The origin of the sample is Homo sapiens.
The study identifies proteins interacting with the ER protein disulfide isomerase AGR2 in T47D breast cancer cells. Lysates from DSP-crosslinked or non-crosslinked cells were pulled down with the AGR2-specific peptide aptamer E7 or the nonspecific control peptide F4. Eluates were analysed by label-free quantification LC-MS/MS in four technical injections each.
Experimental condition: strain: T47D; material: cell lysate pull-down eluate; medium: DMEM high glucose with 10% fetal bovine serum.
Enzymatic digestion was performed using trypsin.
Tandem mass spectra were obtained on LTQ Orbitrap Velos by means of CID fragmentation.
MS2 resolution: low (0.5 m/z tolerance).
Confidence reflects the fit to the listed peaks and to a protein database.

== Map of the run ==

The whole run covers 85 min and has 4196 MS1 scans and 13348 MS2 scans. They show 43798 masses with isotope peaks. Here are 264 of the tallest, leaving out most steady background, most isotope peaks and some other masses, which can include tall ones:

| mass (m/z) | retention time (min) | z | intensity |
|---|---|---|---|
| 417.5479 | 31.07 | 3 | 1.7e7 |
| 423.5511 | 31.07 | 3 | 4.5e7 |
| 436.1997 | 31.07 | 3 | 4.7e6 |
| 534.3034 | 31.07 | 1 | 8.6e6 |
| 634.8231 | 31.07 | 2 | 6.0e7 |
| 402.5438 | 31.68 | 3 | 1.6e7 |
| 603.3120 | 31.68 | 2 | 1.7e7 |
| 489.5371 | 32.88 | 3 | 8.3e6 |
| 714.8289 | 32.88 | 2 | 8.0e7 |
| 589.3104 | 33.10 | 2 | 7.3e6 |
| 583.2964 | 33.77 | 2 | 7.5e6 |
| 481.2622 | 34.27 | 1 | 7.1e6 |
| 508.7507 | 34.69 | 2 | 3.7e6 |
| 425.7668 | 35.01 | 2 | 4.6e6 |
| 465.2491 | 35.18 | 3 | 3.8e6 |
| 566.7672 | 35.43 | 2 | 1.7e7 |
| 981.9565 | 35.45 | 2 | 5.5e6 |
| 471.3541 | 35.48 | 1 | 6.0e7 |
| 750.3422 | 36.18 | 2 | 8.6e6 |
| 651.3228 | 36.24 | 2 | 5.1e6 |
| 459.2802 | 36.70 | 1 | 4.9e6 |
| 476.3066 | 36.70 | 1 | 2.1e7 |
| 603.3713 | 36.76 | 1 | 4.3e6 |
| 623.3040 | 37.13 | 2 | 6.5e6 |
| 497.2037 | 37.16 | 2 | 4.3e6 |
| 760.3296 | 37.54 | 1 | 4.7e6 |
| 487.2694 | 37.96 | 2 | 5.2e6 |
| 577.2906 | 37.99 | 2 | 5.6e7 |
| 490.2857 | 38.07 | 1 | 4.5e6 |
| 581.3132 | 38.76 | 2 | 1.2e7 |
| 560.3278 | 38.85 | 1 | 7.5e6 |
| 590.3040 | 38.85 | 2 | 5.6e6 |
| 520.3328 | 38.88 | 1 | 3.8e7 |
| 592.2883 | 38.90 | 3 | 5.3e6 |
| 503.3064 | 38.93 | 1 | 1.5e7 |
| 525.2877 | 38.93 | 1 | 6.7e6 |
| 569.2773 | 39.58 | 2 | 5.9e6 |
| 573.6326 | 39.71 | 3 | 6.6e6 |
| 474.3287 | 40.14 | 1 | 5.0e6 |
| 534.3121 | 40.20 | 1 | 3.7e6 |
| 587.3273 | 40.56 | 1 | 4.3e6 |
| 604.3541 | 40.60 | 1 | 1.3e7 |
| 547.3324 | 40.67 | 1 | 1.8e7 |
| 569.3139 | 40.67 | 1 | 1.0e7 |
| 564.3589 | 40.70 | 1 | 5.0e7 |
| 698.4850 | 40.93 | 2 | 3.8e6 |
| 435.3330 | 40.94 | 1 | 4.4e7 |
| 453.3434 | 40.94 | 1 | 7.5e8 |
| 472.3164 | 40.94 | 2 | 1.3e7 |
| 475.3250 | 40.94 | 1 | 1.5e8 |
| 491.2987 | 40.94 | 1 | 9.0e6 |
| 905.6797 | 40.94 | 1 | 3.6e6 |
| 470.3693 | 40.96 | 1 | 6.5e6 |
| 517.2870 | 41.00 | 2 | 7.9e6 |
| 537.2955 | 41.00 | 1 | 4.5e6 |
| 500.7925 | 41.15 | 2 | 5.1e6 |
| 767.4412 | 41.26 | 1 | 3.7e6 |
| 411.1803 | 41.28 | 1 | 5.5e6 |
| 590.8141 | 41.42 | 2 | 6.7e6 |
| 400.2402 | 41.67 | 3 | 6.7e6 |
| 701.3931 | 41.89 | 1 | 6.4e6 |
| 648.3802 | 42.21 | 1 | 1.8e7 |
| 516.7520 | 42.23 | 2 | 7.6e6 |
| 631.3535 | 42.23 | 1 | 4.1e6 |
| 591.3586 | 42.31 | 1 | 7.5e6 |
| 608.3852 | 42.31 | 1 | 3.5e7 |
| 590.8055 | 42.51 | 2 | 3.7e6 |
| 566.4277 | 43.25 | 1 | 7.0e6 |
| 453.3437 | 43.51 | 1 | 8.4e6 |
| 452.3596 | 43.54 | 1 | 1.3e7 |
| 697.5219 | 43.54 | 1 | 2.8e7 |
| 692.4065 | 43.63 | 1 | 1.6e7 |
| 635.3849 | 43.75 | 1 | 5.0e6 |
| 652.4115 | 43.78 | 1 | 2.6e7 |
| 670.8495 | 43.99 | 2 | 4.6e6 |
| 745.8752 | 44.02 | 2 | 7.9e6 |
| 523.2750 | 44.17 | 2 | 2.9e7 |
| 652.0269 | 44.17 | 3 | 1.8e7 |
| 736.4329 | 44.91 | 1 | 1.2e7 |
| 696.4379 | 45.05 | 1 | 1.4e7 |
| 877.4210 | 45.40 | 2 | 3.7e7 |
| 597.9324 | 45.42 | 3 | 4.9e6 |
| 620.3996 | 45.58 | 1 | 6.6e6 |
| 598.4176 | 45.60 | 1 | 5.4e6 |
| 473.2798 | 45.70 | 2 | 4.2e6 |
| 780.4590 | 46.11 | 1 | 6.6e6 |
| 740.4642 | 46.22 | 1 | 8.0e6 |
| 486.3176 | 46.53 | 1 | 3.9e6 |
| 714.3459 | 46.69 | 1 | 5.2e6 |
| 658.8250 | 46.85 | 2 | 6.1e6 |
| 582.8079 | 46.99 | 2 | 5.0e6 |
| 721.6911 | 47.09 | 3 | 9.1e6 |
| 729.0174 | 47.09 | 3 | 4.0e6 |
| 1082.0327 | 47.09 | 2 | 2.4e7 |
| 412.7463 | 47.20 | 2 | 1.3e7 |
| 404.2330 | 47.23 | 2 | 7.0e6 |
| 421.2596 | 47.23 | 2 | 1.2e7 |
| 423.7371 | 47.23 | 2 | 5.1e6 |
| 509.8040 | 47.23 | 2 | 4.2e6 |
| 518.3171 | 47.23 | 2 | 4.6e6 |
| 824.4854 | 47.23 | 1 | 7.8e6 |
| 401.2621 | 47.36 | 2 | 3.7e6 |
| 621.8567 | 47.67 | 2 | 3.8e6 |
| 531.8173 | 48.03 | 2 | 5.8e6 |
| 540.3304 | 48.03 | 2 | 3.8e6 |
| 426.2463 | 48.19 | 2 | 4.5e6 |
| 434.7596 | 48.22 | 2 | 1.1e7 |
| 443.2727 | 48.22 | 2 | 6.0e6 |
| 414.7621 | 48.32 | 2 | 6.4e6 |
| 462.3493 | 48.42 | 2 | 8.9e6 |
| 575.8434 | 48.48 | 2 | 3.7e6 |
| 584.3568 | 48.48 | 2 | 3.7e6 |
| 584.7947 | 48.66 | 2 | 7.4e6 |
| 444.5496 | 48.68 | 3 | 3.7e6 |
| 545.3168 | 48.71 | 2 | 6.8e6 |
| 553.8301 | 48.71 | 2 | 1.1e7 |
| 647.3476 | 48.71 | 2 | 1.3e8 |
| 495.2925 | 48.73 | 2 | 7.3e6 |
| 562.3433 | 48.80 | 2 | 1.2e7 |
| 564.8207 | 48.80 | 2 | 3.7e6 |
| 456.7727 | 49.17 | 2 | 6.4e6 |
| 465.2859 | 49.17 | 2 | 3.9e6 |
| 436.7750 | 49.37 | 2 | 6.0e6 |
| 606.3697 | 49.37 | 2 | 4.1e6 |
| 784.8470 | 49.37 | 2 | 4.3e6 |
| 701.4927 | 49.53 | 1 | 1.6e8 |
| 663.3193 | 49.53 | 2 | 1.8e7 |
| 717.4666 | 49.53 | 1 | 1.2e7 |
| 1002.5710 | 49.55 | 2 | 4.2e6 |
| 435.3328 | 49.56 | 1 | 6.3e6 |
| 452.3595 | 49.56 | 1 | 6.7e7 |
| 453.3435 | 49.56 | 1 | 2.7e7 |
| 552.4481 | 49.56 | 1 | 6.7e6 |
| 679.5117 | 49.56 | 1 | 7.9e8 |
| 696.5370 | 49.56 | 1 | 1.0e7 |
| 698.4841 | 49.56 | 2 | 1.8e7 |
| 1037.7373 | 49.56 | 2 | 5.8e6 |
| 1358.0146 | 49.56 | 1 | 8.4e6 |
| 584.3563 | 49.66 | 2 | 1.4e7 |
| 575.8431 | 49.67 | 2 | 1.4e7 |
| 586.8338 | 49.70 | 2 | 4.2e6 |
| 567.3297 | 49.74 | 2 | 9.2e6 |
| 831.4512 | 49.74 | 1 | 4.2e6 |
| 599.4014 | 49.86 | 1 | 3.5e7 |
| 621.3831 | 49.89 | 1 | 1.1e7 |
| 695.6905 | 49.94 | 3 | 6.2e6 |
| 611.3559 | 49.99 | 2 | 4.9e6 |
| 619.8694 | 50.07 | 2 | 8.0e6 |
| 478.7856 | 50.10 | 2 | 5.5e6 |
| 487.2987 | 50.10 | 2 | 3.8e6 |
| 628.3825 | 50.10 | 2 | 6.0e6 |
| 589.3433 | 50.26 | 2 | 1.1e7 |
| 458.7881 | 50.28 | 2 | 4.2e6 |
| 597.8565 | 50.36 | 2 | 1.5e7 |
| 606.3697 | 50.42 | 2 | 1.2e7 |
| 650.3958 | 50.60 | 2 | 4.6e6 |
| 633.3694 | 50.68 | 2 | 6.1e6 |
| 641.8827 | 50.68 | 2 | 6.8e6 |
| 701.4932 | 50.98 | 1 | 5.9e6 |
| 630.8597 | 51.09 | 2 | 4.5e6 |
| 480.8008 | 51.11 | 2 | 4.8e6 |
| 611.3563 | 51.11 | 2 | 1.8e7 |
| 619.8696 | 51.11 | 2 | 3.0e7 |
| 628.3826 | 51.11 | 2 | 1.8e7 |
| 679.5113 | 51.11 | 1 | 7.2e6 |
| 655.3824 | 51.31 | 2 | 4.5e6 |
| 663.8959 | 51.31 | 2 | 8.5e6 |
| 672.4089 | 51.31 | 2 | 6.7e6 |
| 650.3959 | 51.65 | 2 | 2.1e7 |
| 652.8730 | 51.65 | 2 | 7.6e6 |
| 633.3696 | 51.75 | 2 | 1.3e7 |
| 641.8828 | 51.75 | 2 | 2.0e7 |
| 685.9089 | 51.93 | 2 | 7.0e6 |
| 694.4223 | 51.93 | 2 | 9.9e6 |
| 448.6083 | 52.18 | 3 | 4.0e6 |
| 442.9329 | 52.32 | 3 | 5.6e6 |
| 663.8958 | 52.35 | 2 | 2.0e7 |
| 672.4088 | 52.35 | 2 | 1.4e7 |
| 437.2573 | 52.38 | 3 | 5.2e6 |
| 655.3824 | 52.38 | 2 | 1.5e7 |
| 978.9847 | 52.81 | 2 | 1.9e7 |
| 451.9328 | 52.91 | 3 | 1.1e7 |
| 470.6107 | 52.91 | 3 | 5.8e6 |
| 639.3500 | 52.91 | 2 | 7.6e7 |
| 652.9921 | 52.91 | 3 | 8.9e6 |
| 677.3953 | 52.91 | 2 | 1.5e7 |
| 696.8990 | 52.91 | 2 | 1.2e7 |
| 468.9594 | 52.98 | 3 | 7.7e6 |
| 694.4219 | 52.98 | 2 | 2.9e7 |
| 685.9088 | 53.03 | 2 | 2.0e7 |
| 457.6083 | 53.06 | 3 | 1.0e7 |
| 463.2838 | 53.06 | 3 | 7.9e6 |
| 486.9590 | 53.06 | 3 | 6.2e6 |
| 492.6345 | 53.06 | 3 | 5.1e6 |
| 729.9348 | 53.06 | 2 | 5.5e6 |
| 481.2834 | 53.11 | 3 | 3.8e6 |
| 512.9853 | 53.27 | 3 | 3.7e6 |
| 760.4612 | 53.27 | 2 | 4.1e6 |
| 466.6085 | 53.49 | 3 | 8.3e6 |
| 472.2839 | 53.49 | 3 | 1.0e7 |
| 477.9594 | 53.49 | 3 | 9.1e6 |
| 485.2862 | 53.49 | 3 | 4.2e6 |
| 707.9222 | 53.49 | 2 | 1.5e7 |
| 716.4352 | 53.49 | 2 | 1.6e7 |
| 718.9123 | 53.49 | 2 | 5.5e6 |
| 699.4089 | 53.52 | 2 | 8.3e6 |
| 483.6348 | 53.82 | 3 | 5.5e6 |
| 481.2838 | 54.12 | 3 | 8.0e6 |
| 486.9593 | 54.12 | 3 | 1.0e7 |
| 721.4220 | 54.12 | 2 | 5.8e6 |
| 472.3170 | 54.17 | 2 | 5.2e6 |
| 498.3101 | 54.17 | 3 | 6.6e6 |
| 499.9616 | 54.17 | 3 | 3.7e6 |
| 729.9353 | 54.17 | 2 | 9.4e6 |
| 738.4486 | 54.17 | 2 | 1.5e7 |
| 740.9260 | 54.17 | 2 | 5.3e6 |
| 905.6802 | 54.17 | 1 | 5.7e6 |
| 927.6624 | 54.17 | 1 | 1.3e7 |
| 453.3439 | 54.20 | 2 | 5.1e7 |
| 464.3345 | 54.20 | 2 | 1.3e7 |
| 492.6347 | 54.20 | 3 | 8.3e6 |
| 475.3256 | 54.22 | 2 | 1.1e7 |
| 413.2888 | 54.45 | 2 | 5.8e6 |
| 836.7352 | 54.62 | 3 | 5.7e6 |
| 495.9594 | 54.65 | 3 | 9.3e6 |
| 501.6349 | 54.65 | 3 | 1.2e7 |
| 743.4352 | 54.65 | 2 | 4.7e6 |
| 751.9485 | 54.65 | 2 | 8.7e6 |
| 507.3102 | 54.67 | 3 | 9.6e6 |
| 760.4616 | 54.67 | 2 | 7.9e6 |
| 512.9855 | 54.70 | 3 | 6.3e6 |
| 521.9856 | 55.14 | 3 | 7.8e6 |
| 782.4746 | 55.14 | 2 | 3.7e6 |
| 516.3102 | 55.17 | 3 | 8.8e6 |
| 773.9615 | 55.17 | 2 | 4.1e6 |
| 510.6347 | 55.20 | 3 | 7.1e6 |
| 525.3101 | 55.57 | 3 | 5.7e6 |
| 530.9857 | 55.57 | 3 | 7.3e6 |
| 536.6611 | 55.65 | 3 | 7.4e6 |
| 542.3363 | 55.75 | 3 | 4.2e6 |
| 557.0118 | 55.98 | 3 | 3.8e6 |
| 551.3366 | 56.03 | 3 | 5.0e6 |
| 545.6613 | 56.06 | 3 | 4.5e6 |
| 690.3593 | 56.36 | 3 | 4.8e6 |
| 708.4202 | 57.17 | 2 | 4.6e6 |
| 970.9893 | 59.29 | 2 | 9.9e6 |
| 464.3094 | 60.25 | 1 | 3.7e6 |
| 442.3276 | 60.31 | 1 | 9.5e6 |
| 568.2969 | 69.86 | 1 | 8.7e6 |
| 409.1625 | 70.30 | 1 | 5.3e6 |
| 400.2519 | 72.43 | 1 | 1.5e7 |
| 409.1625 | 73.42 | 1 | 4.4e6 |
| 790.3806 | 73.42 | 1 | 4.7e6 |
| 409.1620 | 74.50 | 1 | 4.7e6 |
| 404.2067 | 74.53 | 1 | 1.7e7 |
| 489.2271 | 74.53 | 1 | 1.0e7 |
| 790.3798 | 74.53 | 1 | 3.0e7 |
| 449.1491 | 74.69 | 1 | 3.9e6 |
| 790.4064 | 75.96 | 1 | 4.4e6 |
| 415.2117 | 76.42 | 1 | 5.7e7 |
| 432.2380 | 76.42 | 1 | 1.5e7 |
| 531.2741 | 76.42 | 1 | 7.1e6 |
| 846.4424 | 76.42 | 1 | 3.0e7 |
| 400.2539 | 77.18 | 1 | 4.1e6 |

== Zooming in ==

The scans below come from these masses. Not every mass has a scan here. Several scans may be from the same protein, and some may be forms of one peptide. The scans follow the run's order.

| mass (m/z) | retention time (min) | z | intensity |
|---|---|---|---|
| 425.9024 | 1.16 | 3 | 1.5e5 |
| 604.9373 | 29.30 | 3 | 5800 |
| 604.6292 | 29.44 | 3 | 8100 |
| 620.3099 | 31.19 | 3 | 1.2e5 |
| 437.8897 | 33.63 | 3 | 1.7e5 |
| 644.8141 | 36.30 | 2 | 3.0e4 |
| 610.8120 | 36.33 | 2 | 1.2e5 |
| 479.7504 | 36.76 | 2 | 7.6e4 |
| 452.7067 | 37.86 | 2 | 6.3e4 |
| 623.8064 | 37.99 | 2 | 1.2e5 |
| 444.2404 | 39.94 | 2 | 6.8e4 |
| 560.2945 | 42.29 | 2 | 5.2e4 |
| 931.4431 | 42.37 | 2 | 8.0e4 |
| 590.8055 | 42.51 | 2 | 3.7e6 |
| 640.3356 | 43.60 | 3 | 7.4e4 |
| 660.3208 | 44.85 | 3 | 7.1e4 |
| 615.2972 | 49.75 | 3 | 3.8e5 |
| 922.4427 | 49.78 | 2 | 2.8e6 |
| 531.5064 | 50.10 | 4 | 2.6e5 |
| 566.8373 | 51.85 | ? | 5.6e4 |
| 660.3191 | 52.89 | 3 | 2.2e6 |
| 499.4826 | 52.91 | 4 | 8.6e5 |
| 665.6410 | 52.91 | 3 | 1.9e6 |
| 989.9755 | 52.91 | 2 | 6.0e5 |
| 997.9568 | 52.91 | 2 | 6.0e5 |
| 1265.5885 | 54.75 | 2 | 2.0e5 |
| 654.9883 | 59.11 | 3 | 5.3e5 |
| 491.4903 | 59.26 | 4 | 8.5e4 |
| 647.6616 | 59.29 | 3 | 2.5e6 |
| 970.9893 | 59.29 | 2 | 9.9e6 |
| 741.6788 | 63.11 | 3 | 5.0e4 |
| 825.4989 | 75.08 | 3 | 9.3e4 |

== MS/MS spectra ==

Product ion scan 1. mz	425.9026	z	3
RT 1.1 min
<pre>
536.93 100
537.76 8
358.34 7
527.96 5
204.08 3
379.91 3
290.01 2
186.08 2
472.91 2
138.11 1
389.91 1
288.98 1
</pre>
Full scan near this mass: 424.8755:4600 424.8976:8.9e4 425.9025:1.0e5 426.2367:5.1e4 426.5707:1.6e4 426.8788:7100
Peptide matches: {"DSEKLKEEIGK": "60%", "another sequence or form": "40%"}
Source protein: Apolipoprotein A-IV (APOA4, P06727), if the peptide is right
Peak assignments: 204.08 y2, 358.34 b9^3, 527.96 b9-18^2, 536.93 b9^2

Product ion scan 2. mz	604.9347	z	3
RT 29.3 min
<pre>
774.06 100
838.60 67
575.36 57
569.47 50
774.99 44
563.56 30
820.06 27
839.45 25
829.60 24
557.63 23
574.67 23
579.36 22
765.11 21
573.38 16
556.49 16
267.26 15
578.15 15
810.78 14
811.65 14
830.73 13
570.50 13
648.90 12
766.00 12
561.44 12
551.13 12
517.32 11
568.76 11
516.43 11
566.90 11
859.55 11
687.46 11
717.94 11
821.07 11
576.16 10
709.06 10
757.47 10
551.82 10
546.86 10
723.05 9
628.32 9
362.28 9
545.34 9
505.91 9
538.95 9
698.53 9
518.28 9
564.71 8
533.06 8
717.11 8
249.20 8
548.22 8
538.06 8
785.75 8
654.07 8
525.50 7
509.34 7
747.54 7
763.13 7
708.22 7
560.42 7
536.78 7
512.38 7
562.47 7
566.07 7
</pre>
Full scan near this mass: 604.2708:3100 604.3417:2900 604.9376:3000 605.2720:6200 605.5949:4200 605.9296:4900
Peptide matches: {"HELQANC[+57.0215]YEEVKDR and a sodium ion in place of a proton (+21.982 Da), position not fixed by the fragments": "90%"}
Source protein: Cofilin-1 (CFL1, P23528)
Peak assignments: 249.20 b2-18, 267.26 b2, 362.28 b3-18, 517.32 y4, 573.38 b9^2, 579.36 b5, 648.90 b10^2, 698.53 b11^2, 774.06 y12^2, 820.06 b13^2, 838.60 y13^2

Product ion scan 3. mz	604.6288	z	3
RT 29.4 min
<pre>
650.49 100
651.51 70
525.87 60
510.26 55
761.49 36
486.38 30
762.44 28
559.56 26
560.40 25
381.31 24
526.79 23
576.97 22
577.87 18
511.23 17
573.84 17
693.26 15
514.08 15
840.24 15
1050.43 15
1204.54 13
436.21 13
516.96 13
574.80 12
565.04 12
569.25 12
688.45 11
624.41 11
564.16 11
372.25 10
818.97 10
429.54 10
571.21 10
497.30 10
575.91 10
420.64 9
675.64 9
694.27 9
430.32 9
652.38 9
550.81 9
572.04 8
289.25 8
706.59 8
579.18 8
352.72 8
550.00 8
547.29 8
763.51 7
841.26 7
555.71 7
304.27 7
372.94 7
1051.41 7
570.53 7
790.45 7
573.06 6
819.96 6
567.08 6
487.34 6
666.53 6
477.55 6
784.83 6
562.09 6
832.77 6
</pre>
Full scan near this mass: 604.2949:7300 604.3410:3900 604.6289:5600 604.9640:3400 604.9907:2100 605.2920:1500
Peptide matches: {"MLQHPGQVSASEEELR at M+1": "35%", "MLQ[+0.9840]HPGQVSASEEELR": "30%", "MLQHPGQ[+0.9840]VSASEEELR": "20%", "another sequence or form": "15%"}
Source protein: Isoform 4 of Cyclic AMP-dependent transcription factor ATF-3 (ATF3, P18847-4)
Peak assignments (best match): 304.27 b5^2, 510.26 b4 or y9^2, 569.25 b11^2, 624.41 b12-18^2, 818.97 b15^2, 1204.54 y11

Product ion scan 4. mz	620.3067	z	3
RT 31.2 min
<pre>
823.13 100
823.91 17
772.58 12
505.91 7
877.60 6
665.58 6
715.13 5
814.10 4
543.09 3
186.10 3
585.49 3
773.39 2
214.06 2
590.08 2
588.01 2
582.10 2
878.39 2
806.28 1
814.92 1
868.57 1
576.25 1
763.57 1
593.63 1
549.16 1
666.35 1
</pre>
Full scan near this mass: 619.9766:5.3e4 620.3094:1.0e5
Peptide matches: {"NVTDVVN[+0.9840]TC[+57.0215]HDAGISKK": "30%", "NVTDVVNTC[+57.0215]HDAGISKK at M+1": "30%", "N[+0.9840]VTDVVNTC[+57.0215]HDAGISKK": "10%", "another sequence or form": "30%"}
Source protein: RNA-splicing ligase RtcB homolog (RTCB, Q9Y3I0), if the peptide is right
Peak assignments (best match): 186.10 a2, 214.06 b2, 585.49 y6-18, 772.58 y14^2, 823.13 y15^2

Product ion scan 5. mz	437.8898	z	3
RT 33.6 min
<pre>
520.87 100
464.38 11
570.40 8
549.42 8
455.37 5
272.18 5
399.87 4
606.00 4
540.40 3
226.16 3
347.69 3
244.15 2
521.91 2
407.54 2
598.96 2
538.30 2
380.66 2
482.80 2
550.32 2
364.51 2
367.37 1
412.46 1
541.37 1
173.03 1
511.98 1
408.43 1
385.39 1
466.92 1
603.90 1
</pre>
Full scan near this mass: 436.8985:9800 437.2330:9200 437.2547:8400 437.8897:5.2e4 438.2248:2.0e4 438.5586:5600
Peptide matches: {"LASELADPDQPR": "55%", "another sequence or form": "45%"}
Source protein: Sodium-dependent phosphate transporter 2 (SLC20A2, Q08357), if the peptide is right
Peak assignments: 244.15 a3, 520.87 y9^2 or b10^2

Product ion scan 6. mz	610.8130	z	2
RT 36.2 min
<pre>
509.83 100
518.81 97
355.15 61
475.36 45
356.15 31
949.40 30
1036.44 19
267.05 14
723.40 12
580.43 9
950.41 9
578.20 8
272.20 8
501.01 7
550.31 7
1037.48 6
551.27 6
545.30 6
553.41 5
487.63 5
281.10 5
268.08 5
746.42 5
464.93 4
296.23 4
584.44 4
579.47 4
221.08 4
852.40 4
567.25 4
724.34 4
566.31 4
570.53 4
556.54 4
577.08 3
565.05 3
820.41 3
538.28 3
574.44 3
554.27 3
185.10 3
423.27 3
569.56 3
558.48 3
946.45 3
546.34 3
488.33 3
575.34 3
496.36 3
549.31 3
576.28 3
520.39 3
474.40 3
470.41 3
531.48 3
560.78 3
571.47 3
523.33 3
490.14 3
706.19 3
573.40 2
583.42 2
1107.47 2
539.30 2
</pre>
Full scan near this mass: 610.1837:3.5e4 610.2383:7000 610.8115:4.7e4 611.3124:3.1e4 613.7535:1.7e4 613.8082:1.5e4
Peptide matches: {"IASPEGQDYLK": "99%"}
Source protein: RNA-splicing ligase RtcB homolog (RTCB, Q9Y3I0)
Peak assignments: 185.10 b2, 272.20 b3, 423.27 y3, 475.36 y8^2, 509.83 y9-18^2, 518.81 y9^2, 538.28 y4, 723.40 y6, 724.34 y6+i, 852.40 y7, 949.40 y8, 950.41 y8+i, 1036.44 y9, 1037.48 y9+i, 1107.47 y10

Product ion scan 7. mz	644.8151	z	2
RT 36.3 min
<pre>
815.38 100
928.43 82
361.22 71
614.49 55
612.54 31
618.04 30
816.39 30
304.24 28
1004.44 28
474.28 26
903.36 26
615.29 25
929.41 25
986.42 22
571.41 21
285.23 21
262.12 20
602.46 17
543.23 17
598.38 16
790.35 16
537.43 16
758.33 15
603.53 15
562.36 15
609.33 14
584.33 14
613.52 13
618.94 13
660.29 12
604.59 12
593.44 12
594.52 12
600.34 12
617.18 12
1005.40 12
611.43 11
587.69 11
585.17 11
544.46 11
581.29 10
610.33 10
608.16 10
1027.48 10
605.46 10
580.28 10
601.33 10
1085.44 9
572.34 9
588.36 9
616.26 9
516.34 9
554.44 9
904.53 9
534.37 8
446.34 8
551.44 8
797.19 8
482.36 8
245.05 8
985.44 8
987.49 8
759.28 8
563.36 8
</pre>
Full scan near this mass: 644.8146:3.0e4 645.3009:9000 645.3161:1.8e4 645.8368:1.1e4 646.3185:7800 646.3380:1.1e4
Peptide matches: {"M[+15.9949]NVIGEPIDER": "99%"}
Source protein: ATP synthase F(1) complex subunit beta, mitochondrial (ATP5F1B, P06576)
Peak assignments: 245.05 b2-17, 262.12 b2, 304.24 y2, 361.22 b3, 446.34 a4, 474.28 b4, 571.41 y10^2, 660.29 b6, 758.33 y6, 759.28 y6+i, 815.38 y7, 816.39 y7+i, 928.43 y8, 929.41 y8+i, 985.44 b9, 1027.48 y9

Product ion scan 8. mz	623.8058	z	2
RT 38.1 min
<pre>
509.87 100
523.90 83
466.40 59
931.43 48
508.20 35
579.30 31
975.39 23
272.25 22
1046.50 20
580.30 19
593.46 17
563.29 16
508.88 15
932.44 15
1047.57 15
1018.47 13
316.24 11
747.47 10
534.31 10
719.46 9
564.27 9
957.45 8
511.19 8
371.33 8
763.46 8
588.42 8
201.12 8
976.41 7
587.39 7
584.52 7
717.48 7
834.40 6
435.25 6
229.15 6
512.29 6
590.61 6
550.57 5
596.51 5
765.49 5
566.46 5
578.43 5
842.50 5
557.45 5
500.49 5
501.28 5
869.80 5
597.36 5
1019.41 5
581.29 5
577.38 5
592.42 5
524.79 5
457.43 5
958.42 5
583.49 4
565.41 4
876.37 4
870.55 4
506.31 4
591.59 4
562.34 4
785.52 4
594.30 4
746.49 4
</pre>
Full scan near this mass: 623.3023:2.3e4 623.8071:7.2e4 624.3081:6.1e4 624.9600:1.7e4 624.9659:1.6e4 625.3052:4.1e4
Peptide matches: {"N[+0.9840]LSPDGQYVPR": "95%"}
Source protein: Anterior gradient protein 3 (AGR3, Q8TD06)
Peak assignments: 201.12 a2, 229.15 b2, 272.25 y2, 316.24 b3, 371.33 y3, 466.40 y8^2, 509.87 y9^2, 511.19 b5-17, 534.31 y4, 719.46 y6, 834.40 y7, 876.37 b8, 931.43 y8, 932.44 y8+i, 957.45 b9-18, 975.39 b9, 976.41 b9+i, 1018.47 y9, 1019.41 y9+i

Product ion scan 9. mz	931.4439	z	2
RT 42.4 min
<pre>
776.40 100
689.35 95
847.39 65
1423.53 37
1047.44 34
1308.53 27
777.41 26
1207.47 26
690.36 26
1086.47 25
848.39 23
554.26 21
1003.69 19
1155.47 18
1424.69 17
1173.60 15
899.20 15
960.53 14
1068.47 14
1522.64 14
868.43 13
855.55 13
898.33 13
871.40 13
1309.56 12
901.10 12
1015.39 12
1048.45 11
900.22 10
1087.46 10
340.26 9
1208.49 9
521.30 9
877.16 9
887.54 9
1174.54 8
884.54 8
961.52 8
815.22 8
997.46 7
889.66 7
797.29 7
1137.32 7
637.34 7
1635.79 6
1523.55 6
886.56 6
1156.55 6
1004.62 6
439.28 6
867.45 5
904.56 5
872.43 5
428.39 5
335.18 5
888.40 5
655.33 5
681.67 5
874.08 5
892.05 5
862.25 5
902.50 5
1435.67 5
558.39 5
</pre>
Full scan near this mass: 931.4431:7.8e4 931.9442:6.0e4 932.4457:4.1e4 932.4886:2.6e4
Peptide matches: {"PEIVDTC[+57.0215]SLASPASVC[+57.0215]R": "99%"}
Source protein: Leukotriene A-4 hydrolase (LTA4H, P09960)
Peak assignments: 335.18 y2, 340.26 b3, 439.28 b4, 521.30 y4, 554.26 b5, 637.34 b6-18, 655.33 b6, 689.35 y6, 690.36 y6+i, 776.40 y7, 777.41 y7+i, 797.29 b7-18, 815.22 b7, 847.39 y8, 848.39 y8+i, 902.50 b8, 960.53 y9, 961.52 y9+i, 997.46 b9-18, 1015.39 b9, 1047.44 y10, 1048.45 y10+i, 1068.47 b10-18, 1086.47 b10, 1087.46 b10+i, 1155.47 b11-18, 1156.55 b11-18+i, 1173.60 b11, 1174.54 b11+i, 1207.47 y11, 1208.49 y11+i, 1308.53 y12, 1309.56 y12+i, 1423.53 y13, 1424.69 y13+i, 1522.64 y14, 1523.55 y14+i, 1635.79 y15

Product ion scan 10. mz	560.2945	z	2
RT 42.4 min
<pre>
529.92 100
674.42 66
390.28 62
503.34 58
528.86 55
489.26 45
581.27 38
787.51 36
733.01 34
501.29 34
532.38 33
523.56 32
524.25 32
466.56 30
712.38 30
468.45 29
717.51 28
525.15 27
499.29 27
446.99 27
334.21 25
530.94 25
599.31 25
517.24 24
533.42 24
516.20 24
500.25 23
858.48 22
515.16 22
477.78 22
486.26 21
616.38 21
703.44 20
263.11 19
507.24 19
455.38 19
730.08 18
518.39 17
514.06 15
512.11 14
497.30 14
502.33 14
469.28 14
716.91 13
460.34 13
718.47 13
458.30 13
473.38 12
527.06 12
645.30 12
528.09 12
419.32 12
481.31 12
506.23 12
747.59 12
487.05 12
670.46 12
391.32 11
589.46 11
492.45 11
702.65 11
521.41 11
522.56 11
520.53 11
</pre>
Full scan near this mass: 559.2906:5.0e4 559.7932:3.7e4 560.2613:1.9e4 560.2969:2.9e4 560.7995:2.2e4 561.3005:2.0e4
Peptide matches: {"EC[+57.0215]LTLLSQR": "65%", "another sequence or form": "35%"}
Peak assignments: 390.28 y3, 391.32 y3+i, 486.26 b4-18 or y4-17, 503.34 y4, 599.31 b5-18 or y5-17, 616.38 y5, 712.38 b6-18, 717.51 y6, 718.47 y6+i

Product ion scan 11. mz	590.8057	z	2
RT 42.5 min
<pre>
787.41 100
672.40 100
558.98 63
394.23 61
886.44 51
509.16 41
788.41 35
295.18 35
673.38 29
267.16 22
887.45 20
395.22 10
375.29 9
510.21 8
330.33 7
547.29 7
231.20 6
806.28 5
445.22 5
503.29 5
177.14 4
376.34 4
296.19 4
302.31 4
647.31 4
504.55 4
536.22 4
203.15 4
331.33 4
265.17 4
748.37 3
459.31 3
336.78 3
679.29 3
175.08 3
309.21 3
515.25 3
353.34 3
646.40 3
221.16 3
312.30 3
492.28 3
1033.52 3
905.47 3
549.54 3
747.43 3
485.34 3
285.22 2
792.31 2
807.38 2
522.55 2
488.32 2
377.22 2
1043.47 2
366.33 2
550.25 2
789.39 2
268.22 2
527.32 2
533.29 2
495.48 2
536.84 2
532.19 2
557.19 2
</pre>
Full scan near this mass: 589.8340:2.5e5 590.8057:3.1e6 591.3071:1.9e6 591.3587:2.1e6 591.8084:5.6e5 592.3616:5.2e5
Peptide matches: {"M[+15.9949]FVDPSLTVR": "98%"}
Source protein: Anterior gradient protein 2 homolog (AGR2, O95994) (or a close relative)
Peak assignments: 175.08 y1, 267.16 a2, 295.18 b2, 336.78 y6^2, 375.29 y3, 394.23 b3, 395.22 b3+i, 488.32 y4, 509.16 b4, 510.21 b4+i, 672.40 y6, 673.38 y6+i, 787.41 y7, 788.41 y7+i, 806.28 b7, 807.38 b7+i, 886.44 y8, 887.45 y8+i, 1033.52 y9

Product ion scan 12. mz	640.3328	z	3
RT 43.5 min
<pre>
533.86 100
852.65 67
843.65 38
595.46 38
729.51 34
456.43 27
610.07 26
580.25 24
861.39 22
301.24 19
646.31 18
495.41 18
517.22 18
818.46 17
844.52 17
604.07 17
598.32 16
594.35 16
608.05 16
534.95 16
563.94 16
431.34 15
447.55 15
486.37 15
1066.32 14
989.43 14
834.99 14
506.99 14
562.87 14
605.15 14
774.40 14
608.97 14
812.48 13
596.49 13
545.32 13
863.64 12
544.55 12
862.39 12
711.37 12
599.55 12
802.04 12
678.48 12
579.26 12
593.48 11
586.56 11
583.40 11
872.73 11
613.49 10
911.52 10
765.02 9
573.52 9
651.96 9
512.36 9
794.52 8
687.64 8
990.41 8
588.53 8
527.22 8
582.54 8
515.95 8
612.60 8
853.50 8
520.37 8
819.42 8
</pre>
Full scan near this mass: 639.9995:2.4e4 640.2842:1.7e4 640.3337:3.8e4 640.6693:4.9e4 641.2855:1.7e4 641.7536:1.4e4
Peptide matches: {"TLTGTAALTVQSQEDNLR at M+1": "85%", "another sequence or form": "15%"}
Source protein: Leukotriene A-4 hydrolase (LTA4H, P09960)
Peak assignments: 431.34 y7^2, 495.41 y8^2, 517.22 y4, 520.37 b11-18^2, 527.22 b6-18, 545.32 b6, 595.46 y10^2, 598.32 b7-18, 646.31 y5, 651.96 y11^2, 687.64 y12^2, 711.37 b8-18, 729.51 b8, 774.40 y6, 802.04 y15^2, 843.65 y16-18^2, 852.65 y16^2, 861.39 y7, 862.39 y7+i, 872.73 b17^2, 989.43 y8, 990.41 y8+i

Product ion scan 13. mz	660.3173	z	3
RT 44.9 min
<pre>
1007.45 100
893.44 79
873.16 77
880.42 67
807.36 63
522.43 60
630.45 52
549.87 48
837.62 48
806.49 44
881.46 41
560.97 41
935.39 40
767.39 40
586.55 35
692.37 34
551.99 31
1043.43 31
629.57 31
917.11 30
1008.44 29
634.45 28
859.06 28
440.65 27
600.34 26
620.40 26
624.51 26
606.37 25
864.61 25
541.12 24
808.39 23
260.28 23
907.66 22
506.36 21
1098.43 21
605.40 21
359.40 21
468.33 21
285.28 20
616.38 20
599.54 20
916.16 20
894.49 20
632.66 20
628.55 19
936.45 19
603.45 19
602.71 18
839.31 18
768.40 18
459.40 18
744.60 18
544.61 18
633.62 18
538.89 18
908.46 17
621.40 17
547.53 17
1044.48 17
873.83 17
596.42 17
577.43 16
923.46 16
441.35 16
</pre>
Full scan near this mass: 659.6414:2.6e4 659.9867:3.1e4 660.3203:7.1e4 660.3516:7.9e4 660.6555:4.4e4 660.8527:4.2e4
Peptide matches: {"HPVTGQFLYQDSNWASK at M+1": "85%", "another sequence or form": "15%"}
Source protein: Transferrin receptor protein 1 (TFRC, P02786)
Peak assignments: 440.65 b8^2, 468.33 y8^2, 522.43 b9^2, 549.87 y9^2, 577.43 b10-18^2, 586.55 b10^2, 605.40 y5, 606.37 y10^2, 620.40 b6, 692.37 y6, 744.60 b13^2, 767.39 b7, 768.40 b7+i, 807.36 y7, 808.39 y7+i, 837.62 b14^2, 873.16 b15^2, 880.42 b8, 881.46 b8+i, 935.39 y8, 936.45 y8+i, 1043.43 b9, 1044.48 b9+i, 1098.43 y9

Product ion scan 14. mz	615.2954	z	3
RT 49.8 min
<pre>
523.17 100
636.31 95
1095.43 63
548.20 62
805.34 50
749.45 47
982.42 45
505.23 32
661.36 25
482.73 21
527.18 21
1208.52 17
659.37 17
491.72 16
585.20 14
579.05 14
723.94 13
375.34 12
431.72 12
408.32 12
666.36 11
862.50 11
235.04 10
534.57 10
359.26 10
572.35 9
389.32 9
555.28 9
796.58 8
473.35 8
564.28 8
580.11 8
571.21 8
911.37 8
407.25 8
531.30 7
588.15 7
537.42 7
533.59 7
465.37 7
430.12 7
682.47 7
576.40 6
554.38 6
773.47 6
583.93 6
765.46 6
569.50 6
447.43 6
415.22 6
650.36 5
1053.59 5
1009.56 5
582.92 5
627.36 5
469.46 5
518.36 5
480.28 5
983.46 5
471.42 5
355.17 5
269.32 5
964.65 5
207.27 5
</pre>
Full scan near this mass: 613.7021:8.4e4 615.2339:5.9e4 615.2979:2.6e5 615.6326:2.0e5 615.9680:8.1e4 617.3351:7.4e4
Peptide matches: {"YAYEPADTALLLDNM[+15.9949]K": "99%"}
Source protein: Anterior gradient protein 2 homolog (AGR2, O95994)
Peak assignments: 235.04 b2, 375.34 y6^2, 408.32 y3, 431.72 y7^2, 482.73 b9-18^2, 491.72 b9^2, 505.23 y4-18, 523.17 y4, 527.18 b4, 548.20 b10^2, 636.31 y5, 650.36 y12-18^2, 659.37 y12^2, 661.36 b12^2, 723.94 y13^2, 749.45 y6, 796.58 y14-18^2, 805.34 y14^2, 862.50 y7, 911.37 b8, 982.42 b9, 983.46 b9+i, 1095.43 b10, 1208.52 b11

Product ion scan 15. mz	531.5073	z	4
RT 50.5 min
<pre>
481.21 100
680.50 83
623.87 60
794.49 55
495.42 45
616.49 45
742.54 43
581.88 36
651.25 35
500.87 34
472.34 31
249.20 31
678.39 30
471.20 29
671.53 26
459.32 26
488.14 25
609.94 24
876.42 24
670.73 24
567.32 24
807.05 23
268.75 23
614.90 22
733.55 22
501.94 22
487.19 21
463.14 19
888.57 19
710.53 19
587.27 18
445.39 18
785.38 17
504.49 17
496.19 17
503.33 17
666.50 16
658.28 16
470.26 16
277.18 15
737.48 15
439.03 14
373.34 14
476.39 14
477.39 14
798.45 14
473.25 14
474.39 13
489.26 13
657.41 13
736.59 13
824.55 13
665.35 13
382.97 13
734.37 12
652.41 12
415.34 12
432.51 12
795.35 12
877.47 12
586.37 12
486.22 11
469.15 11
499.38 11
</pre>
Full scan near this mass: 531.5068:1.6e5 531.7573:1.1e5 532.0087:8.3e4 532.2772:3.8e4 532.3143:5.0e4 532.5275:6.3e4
Peptide matches: {"LYAYEPADTALLLDNM[+15.9949]KK, carrying a calcium ion in place of two protons (+37.947 Da) at an undetermined site": "90%"}
Source protein: Anterior gradient protein 2 homolog (AGR2, O95994)
Peak assignments: 249.20 a2, 277.18 b2, 495.42 y13^3, 567.32 b10^2, 581.88 y10^2, 616.49 y16^3, 623.87 b11^2, 651.25 y5, 652.41 y5+i, 658.28 y11^2, 680.50 b12^2, 742.54 y13^2, 794.49 b14^2, 807.05 y14^2, 888.57 y15^2

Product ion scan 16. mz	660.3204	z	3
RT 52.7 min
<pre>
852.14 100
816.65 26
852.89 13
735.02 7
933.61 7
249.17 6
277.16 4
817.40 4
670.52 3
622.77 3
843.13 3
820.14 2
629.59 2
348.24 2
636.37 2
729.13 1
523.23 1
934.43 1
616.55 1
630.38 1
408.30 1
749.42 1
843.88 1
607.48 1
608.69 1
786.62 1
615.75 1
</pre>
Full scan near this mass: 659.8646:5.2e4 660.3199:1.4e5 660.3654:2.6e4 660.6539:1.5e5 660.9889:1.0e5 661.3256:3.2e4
Peptide matches: {"LYAYEPADTALLLDNM[+15.9949]K plus a sodium ion in place of a proton (+21.982 Da), site not determined": "90%"}
Source protein: Anterior gradient protein 2 homolog (AGR2, O95994)
Peak assignments: 249.17 a2, 348.24 b3, 735.02 y13^2, 816.65 y14^2, 843.13 y15-18^2, 852.14 y15^2

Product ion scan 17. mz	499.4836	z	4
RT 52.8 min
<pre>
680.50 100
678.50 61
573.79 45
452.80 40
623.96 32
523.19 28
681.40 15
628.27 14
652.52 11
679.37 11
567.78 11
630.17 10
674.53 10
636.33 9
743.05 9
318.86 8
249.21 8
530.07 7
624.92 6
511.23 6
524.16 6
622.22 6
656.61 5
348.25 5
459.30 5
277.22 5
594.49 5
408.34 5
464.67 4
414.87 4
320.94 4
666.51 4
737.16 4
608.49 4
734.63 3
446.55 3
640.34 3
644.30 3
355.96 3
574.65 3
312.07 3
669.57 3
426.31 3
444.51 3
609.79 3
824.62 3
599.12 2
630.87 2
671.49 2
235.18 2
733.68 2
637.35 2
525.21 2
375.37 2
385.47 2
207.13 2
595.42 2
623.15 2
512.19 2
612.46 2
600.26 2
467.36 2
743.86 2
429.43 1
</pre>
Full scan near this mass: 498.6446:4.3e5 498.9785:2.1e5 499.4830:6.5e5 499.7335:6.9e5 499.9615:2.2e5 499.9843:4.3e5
Relative to scan 15, this peptide measures about 128.09 Da lighter. Shared peaks include that scan's b11^2 and b12^2. Shifted by that mass, divided by the ion's charge: that scan's y5 to 523.19 (y4 here), y11^2 to 594.49 (y10^2 here), y13^2 to 678.50 (y12^2 here), y14^2 to 743.05 (y13^2 here).
Peptide matches: {"LYAYEPADTALLLDNM[+15.9949]K, carrying a calcium ion in place of two protons (+37.947 Da) at an undetermined site": "90%"}
Source protein: Anterior gradient protein 2 homolog (AGR2, O95994)
Peak assignments: 249.21 a2, 318.86 y5^2, 348.25 b3, 408.34 y3, 511.23 b4, 512.19 b4+i, 523.19 y4, 524.16 y4+i, 594.49 y10^2, 623.96 b11^2, 630.17 y11^2, 636.33 y5, 637.35 y5+i, 640.34 b5, 678.50 y12^2, 680.50 b12^2, 743.05 y13^2

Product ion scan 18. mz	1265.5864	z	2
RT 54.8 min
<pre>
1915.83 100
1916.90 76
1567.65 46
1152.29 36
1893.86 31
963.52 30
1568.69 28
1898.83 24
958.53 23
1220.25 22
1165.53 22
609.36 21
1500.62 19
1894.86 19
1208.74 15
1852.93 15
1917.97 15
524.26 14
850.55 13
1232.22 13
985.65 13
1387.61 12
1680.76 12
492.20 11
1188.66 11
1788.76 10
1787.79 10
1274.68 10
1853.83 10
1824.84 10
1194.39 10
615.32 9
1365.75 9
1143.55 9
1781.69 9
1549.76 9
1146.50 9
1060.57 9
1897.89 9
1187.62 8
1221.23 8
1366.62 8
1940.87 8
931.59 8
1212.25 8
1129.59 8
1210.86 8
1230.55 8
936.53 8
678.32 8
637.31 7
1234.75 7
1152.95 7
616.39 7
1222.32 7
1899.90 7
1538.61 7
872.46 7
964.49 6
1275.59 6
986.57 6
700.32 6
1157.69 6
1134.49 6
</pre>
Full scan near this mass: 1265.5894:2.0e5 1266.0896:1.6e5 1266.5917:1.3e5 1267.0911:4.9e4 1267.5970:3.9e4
Peptide matches: {"NLC[+57.0215]NIPC[+57.0215]SALLSSDITASVNC[+57.0215]AK + a sodium ion in place of a proton (+21.982 Da) (site open)": "90%"}
Source protein: Lysozyme C (LYZ, P00698, Gallus gallus), a common contaminant
Peak assignments: 492.20 y4, 615.32 b5, 678.32 y6, 850.55 y8, 872.46 b7, 958.53 y18^2, 963.52 y9, 964.49 y9+i, 1143.55 b10, 1152.29 y21^2, 1187.62 y11, 1208.74 y22^2, 1274.68 y12, 1275.59 y12+i, 1387.61 y13, 1500.62 y14, 1549.76 b14-18, 1567.65 b14, 1568.69 b14+i, 1680.76 b15, 1781.69 b16, 1824.84 a17, 1852.93 b17, 1853.83 b17+i, 1897.89 y18-18, 1898.83 y18-17, 1899.90 y18-17+i, 1915.83 y18, 1916.90 y18+i

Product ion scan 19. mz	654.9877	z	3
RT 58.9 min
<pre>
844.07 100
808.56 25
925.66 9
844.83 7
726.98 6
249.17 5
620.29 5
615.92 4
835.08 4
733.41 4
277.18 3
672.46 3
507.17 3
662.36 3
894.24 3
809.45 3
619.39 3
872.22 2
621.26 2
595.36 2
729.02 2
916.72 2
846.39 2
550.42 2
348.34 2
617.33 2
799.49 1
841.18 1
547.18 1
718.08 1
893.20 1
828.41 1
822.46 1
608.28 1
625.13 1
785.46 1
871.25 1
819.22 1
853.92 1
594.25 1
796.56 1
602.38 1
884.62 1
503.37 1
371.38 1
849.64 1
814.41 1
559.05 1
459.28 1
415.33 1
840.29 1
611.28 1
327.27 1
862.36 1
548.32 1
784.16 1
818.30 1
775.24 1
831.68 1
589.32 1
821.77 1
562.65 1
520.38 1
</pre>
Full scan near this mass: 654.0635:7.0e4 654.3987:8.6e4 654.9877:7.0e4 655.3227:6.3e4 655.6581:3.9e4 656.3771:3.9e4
Relative to scan 16, the neutral mass is about 16.00 Da lighter. Shifted by that mass, divided by the ion's charge: that scan's y13^2 to 726.98, y14^2 to 808.56, y15^2 to 844.07.
Peptide matches: {"LYAYEPADTALLLDNMK, carrying a sodium ion in place of a proton (+21.982 Da) at an undetermined site": "90%"}
Source protein: Anterior gradient protein 2 homolog (AGR2, O95994)
Peak assignments: 249.17 a2, 277.18 b2, 507.17 y4, 615.92 b11^2, 620.29 y5, 621.26 y5+i, 662.36 b5, 672.46 b12^2, 726.98 y13^2, 733.41 y6, 808.56 y14^2, 844.07 y15^2, 925.66 y16^2

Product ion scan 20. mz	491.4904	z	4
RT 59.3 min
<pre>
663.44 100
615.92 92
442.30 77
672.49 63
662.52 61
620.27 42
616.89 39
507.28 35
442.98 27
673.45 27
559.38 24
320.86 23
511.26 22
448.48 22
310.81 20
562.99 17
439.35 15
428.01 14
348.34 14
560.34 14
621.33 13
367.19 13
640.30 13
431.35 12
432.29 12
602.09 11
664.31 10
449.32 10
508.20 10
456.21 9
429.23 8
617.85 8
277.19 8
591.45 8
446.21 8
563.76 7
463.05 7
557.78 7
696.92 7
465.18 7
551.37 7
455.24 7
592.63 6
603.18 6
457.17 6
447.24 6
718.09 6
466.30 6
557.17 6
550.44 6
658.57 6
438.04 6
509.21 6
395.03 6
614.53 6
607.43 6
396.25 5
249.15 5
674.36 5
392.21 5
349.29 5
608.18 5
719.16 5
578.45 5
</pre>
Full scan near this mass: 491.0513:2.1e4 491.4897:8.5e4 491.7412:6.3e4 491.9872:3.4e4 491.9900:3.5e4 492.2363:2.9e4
The same neutral mass as scan 19, in a different charge state and at about the same time. A modification may sit on another residue here, which would move the fragments between the two sites. Shared peaks include scan 19's b2, b11^2, b12^2, y4 and y5.
Peptide matches: {"LYAYEPADTALLLDNMK and a sodium ion in place of a proton (+21.982 Da), position not fixed by the fragments": "90%"}
Source protein: Anterior gradient protein 2 homolog (AGR2, O95994)
Peak assignments: 249.15 a2, 277.19 b2, 310.81 y5^2, 348.34 b3, 367.19 y6^2, 392.21 y3, 507.28 y4, 508.20 y4+i, 511.26 b4, 559.38 b10^2, 615.92 b11^2, 620.27 y5, 621.33 y5+i, 640.30 b5, 662.52 y12^2, 663.44 b12-18^2, 672.49 b12^2

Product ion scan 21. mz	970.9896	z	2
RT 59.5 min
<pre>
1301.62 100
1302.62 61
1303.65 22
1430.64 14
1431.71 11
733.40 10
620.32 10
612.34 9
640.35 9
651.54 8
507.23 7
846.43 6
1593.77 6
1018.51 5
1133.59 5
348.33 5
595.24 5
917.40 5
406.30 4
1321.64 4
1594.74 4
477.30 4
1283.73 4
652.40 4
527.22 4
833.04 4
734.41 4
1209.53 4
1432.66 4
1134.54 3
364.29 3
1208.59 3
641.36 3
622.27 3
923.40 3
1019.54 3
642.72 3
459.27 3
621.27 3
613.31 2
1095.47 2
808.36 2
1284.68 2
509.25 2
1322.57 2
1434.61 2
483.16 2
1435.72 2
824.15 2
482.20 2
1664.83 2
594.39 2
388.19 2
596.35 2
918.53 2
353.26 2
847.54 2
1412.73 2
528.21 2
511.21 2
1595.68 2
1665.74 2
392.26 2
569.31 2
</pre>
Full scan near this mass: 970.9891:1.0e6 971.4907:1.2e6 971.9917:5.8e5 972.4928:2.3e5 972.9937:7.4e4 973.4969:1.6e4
Relative to scan 20, the neutral mass is about 21.97 Da lighter. Shared peaks include scan 20's b4, b5, y3, y4 and y5. Moved by the same mass, divided by the ion's charge: that scan's y12^2 to 651.54.
Peptide matches: {"LYAYEPADTALLLDNMK": "99%"}
Source protein: Anterior gradient protein 2 homolog (AGR2, O95994)
Peak assignments: 392.26 y3, 459.27 y8^2, 483.16 a4, 507.23 y4, 511.21 b4, 612.34 a5, 620.32 y5, 621.27 y5+i, 622.27 b5-18, 640.35 b5, 641.36 b5+i, 651.54 y12^2, 733.40 y6, 734.41 y6+i, 808.36 b7, 833.04 y15^2, 846.43 y7, 847.54 y7+i, 917.40 y8, 918.53 y8+i, 923.40 b8, 1018.51 y9, 1019.54 y9+i, 1095.47 b10, 1133.59 y10, 1134.54 y10+i, 1208.59 b11, 1283.73 y12-18, 1301.62 y12, 1302.62 y12+i, 1321.64 b12, 1322.57 b12+i, 1412.73 y13-18, 1430.64 y13, 1431.71 y13+i, 1434.61 b13, 1435.72 b13+i, 1593.77 y14, 1594.74 y14+i, 1664.83 y15, 1665.74 y15+i

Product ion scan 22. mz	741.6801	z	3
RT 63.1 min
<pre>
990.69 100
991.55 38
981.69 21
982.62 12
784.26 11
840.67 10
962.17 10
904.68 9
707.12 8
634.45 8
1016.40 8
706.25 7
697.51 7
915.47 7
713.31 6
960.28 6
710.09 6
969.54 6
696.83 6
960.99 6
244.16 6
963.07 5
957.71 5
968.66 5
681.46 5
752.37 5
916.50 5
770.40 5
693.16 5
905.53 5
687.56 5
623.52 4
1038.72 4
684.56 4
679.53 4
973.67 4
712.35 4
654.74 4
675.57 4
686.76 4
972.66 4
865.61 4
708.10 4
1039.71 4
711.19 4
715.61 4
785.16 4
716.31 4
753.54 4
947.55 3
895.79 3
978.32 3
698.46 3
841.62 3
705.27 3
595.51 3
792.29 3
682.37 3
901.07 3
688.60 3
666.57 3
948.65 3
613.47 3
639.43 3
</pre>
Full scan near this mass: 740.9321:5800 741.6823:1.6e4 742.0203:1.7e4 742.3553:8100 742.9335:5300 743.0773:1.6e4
Peptide matches: no confident match

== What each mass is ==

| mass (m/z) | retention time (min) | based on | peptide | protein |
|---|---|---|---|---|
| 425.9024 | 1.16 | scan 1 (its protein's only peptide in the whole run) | DSEKLKEEIGK (uncertain) | APOA4, if the peptide is right (rests on one peptide) |
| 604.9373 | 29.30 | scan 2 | HELQANC[+57.0215]YEEVKDR plus a sodium ion in place of a proton (+21.982 Da), site not determined | CFL1 |
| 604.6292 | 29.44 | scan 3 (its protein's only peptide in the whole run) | MLQHPGQVSASEEELR at M+1 (modification uncertain) | ATF3 (rests on one peptide) |
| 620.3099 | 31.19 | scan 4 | NVTDVVN[+0.9840]TC[+57.0215]HDAGISKK (only a guess) | RTCB, if the peptide is right |
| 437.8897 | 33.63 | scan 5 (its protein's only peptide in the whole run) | LASELADPDQPR (uncertain) | SLC20A2, if the peptide is right (rests on one peptide) |
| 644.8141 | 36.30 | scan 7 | M[+15.9949]NVIGEPIDER | ATP5F1B |
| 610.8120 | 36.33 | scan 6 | IASPEGQDYLK | RTCB |
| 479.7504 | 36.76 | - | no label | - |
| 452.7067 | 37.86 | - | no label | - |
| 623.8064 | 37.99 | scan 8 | N[+0.9840]LSPDGQYVPR | AGR3 |
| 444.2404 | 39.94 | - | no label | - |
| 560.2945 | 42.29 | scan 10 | EC[+57.0215]LTLLSQR (uncertain) | - |
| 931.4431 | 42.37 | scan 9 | PEIVDTC[+57.0215]SLASPASVC[+57.0215]R | LTA4H |
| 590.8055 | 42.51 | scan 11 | M[+15.9949]FVDPSLTVR | AGR2 (or a close relative) |
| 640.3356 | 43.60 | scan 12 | TLTGTAALTVQSQEDNLR at M+1 | LTA4H |
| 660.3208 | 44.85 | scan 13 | HPVTGQFLYQDSNWASK at M+1 | TFRC |
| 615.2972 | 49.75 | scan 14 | YAYEPADTALLLDNM[+15.9949]K | AGR2 |
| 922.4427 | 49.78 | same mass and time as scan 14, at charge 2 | YAYEPADTALLLDNM[+15.9949]K | AGR2 |
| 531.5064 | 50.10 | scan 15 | LYAYEPADTALLLDNM[+15.9949]KK with a calcium ion in place of two protons (+37.947 Da) (unlocalised) | AGR2 |
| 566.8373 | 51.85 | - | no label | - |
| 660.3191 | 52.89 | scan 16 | LYAYEPADTALLLDNM[+15.9949]K + a sodium ion in place of a proton (+21.982 Da) (site open) | AGR2 |
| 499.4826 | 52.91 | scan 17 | LYAYEPADTALLLDNM[+15.9949]K with a calcium ion in place of two protons (+37.947 Da); the site is not settled | AGR2 |
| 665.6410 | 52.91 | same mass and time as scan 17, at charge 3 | LYAYEPADTALLLDNM[+15.9949]K plus a calcium ion in place of two protons (+37.947 Da), site not determined | AGR2 |
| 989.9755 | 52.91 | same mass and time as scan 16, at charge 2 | LYAYEPADTALLLDNM[+15.9949]K plus a sodium ion in place of a proton (+21.982 Da), site not determined | AGR2 |
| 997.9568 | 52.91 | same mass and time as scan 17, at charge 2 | LYAYEPADTALLLDNM[+15.9949]K with a calcium ion in place of two protons (+37.947 Da); the site is not settled | AGR2 |
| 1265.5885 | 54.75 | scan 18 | NLC[+57.0215]NIPC[+57.0215]SALLSSDITASVNC[+57.0215]AK with a sodium ion in place of a proton (+21.982 Da) (unlocalised) | LYZ of Gallus gallus, a contaminant |
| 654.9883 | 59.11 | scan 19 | LYAYEPADTALLLDNMK with a sodium ion in place of a proton (+21.982 Da); the site is not settled | AGR2 |
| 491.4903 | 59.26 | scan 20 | LYAYEPADTALLLDNMK with a sodium ion in place of a proton (+21.982 Da); the site is not settled | AGR2 |
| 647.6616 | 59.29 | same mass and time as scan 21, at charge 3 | LYAYEPADTALLLDNMK | AGR2 |
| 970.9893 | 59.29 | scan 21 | LYAYEPADTALLLDNMK | AGR2 |
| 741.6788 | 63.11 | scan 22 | no label | - |
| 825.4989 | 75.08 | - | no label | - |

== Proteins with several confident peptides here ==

- Scans 9 and 12: 2 peptides of Leukotriene A-4 hydrolase (LTA4H, P09960). These scans cover residues 2-18 and 34-51 of its 611 residues.
- Scans 11, 14, 15, 16, 17, 19, 20 and 21: 4 peptides of Anterior gradient protein 2 homolog (AGR2, O95994). These scans cover residues 129-138 and 149-166 of its 175 residues. 1 of the peptides could also come from a close relative.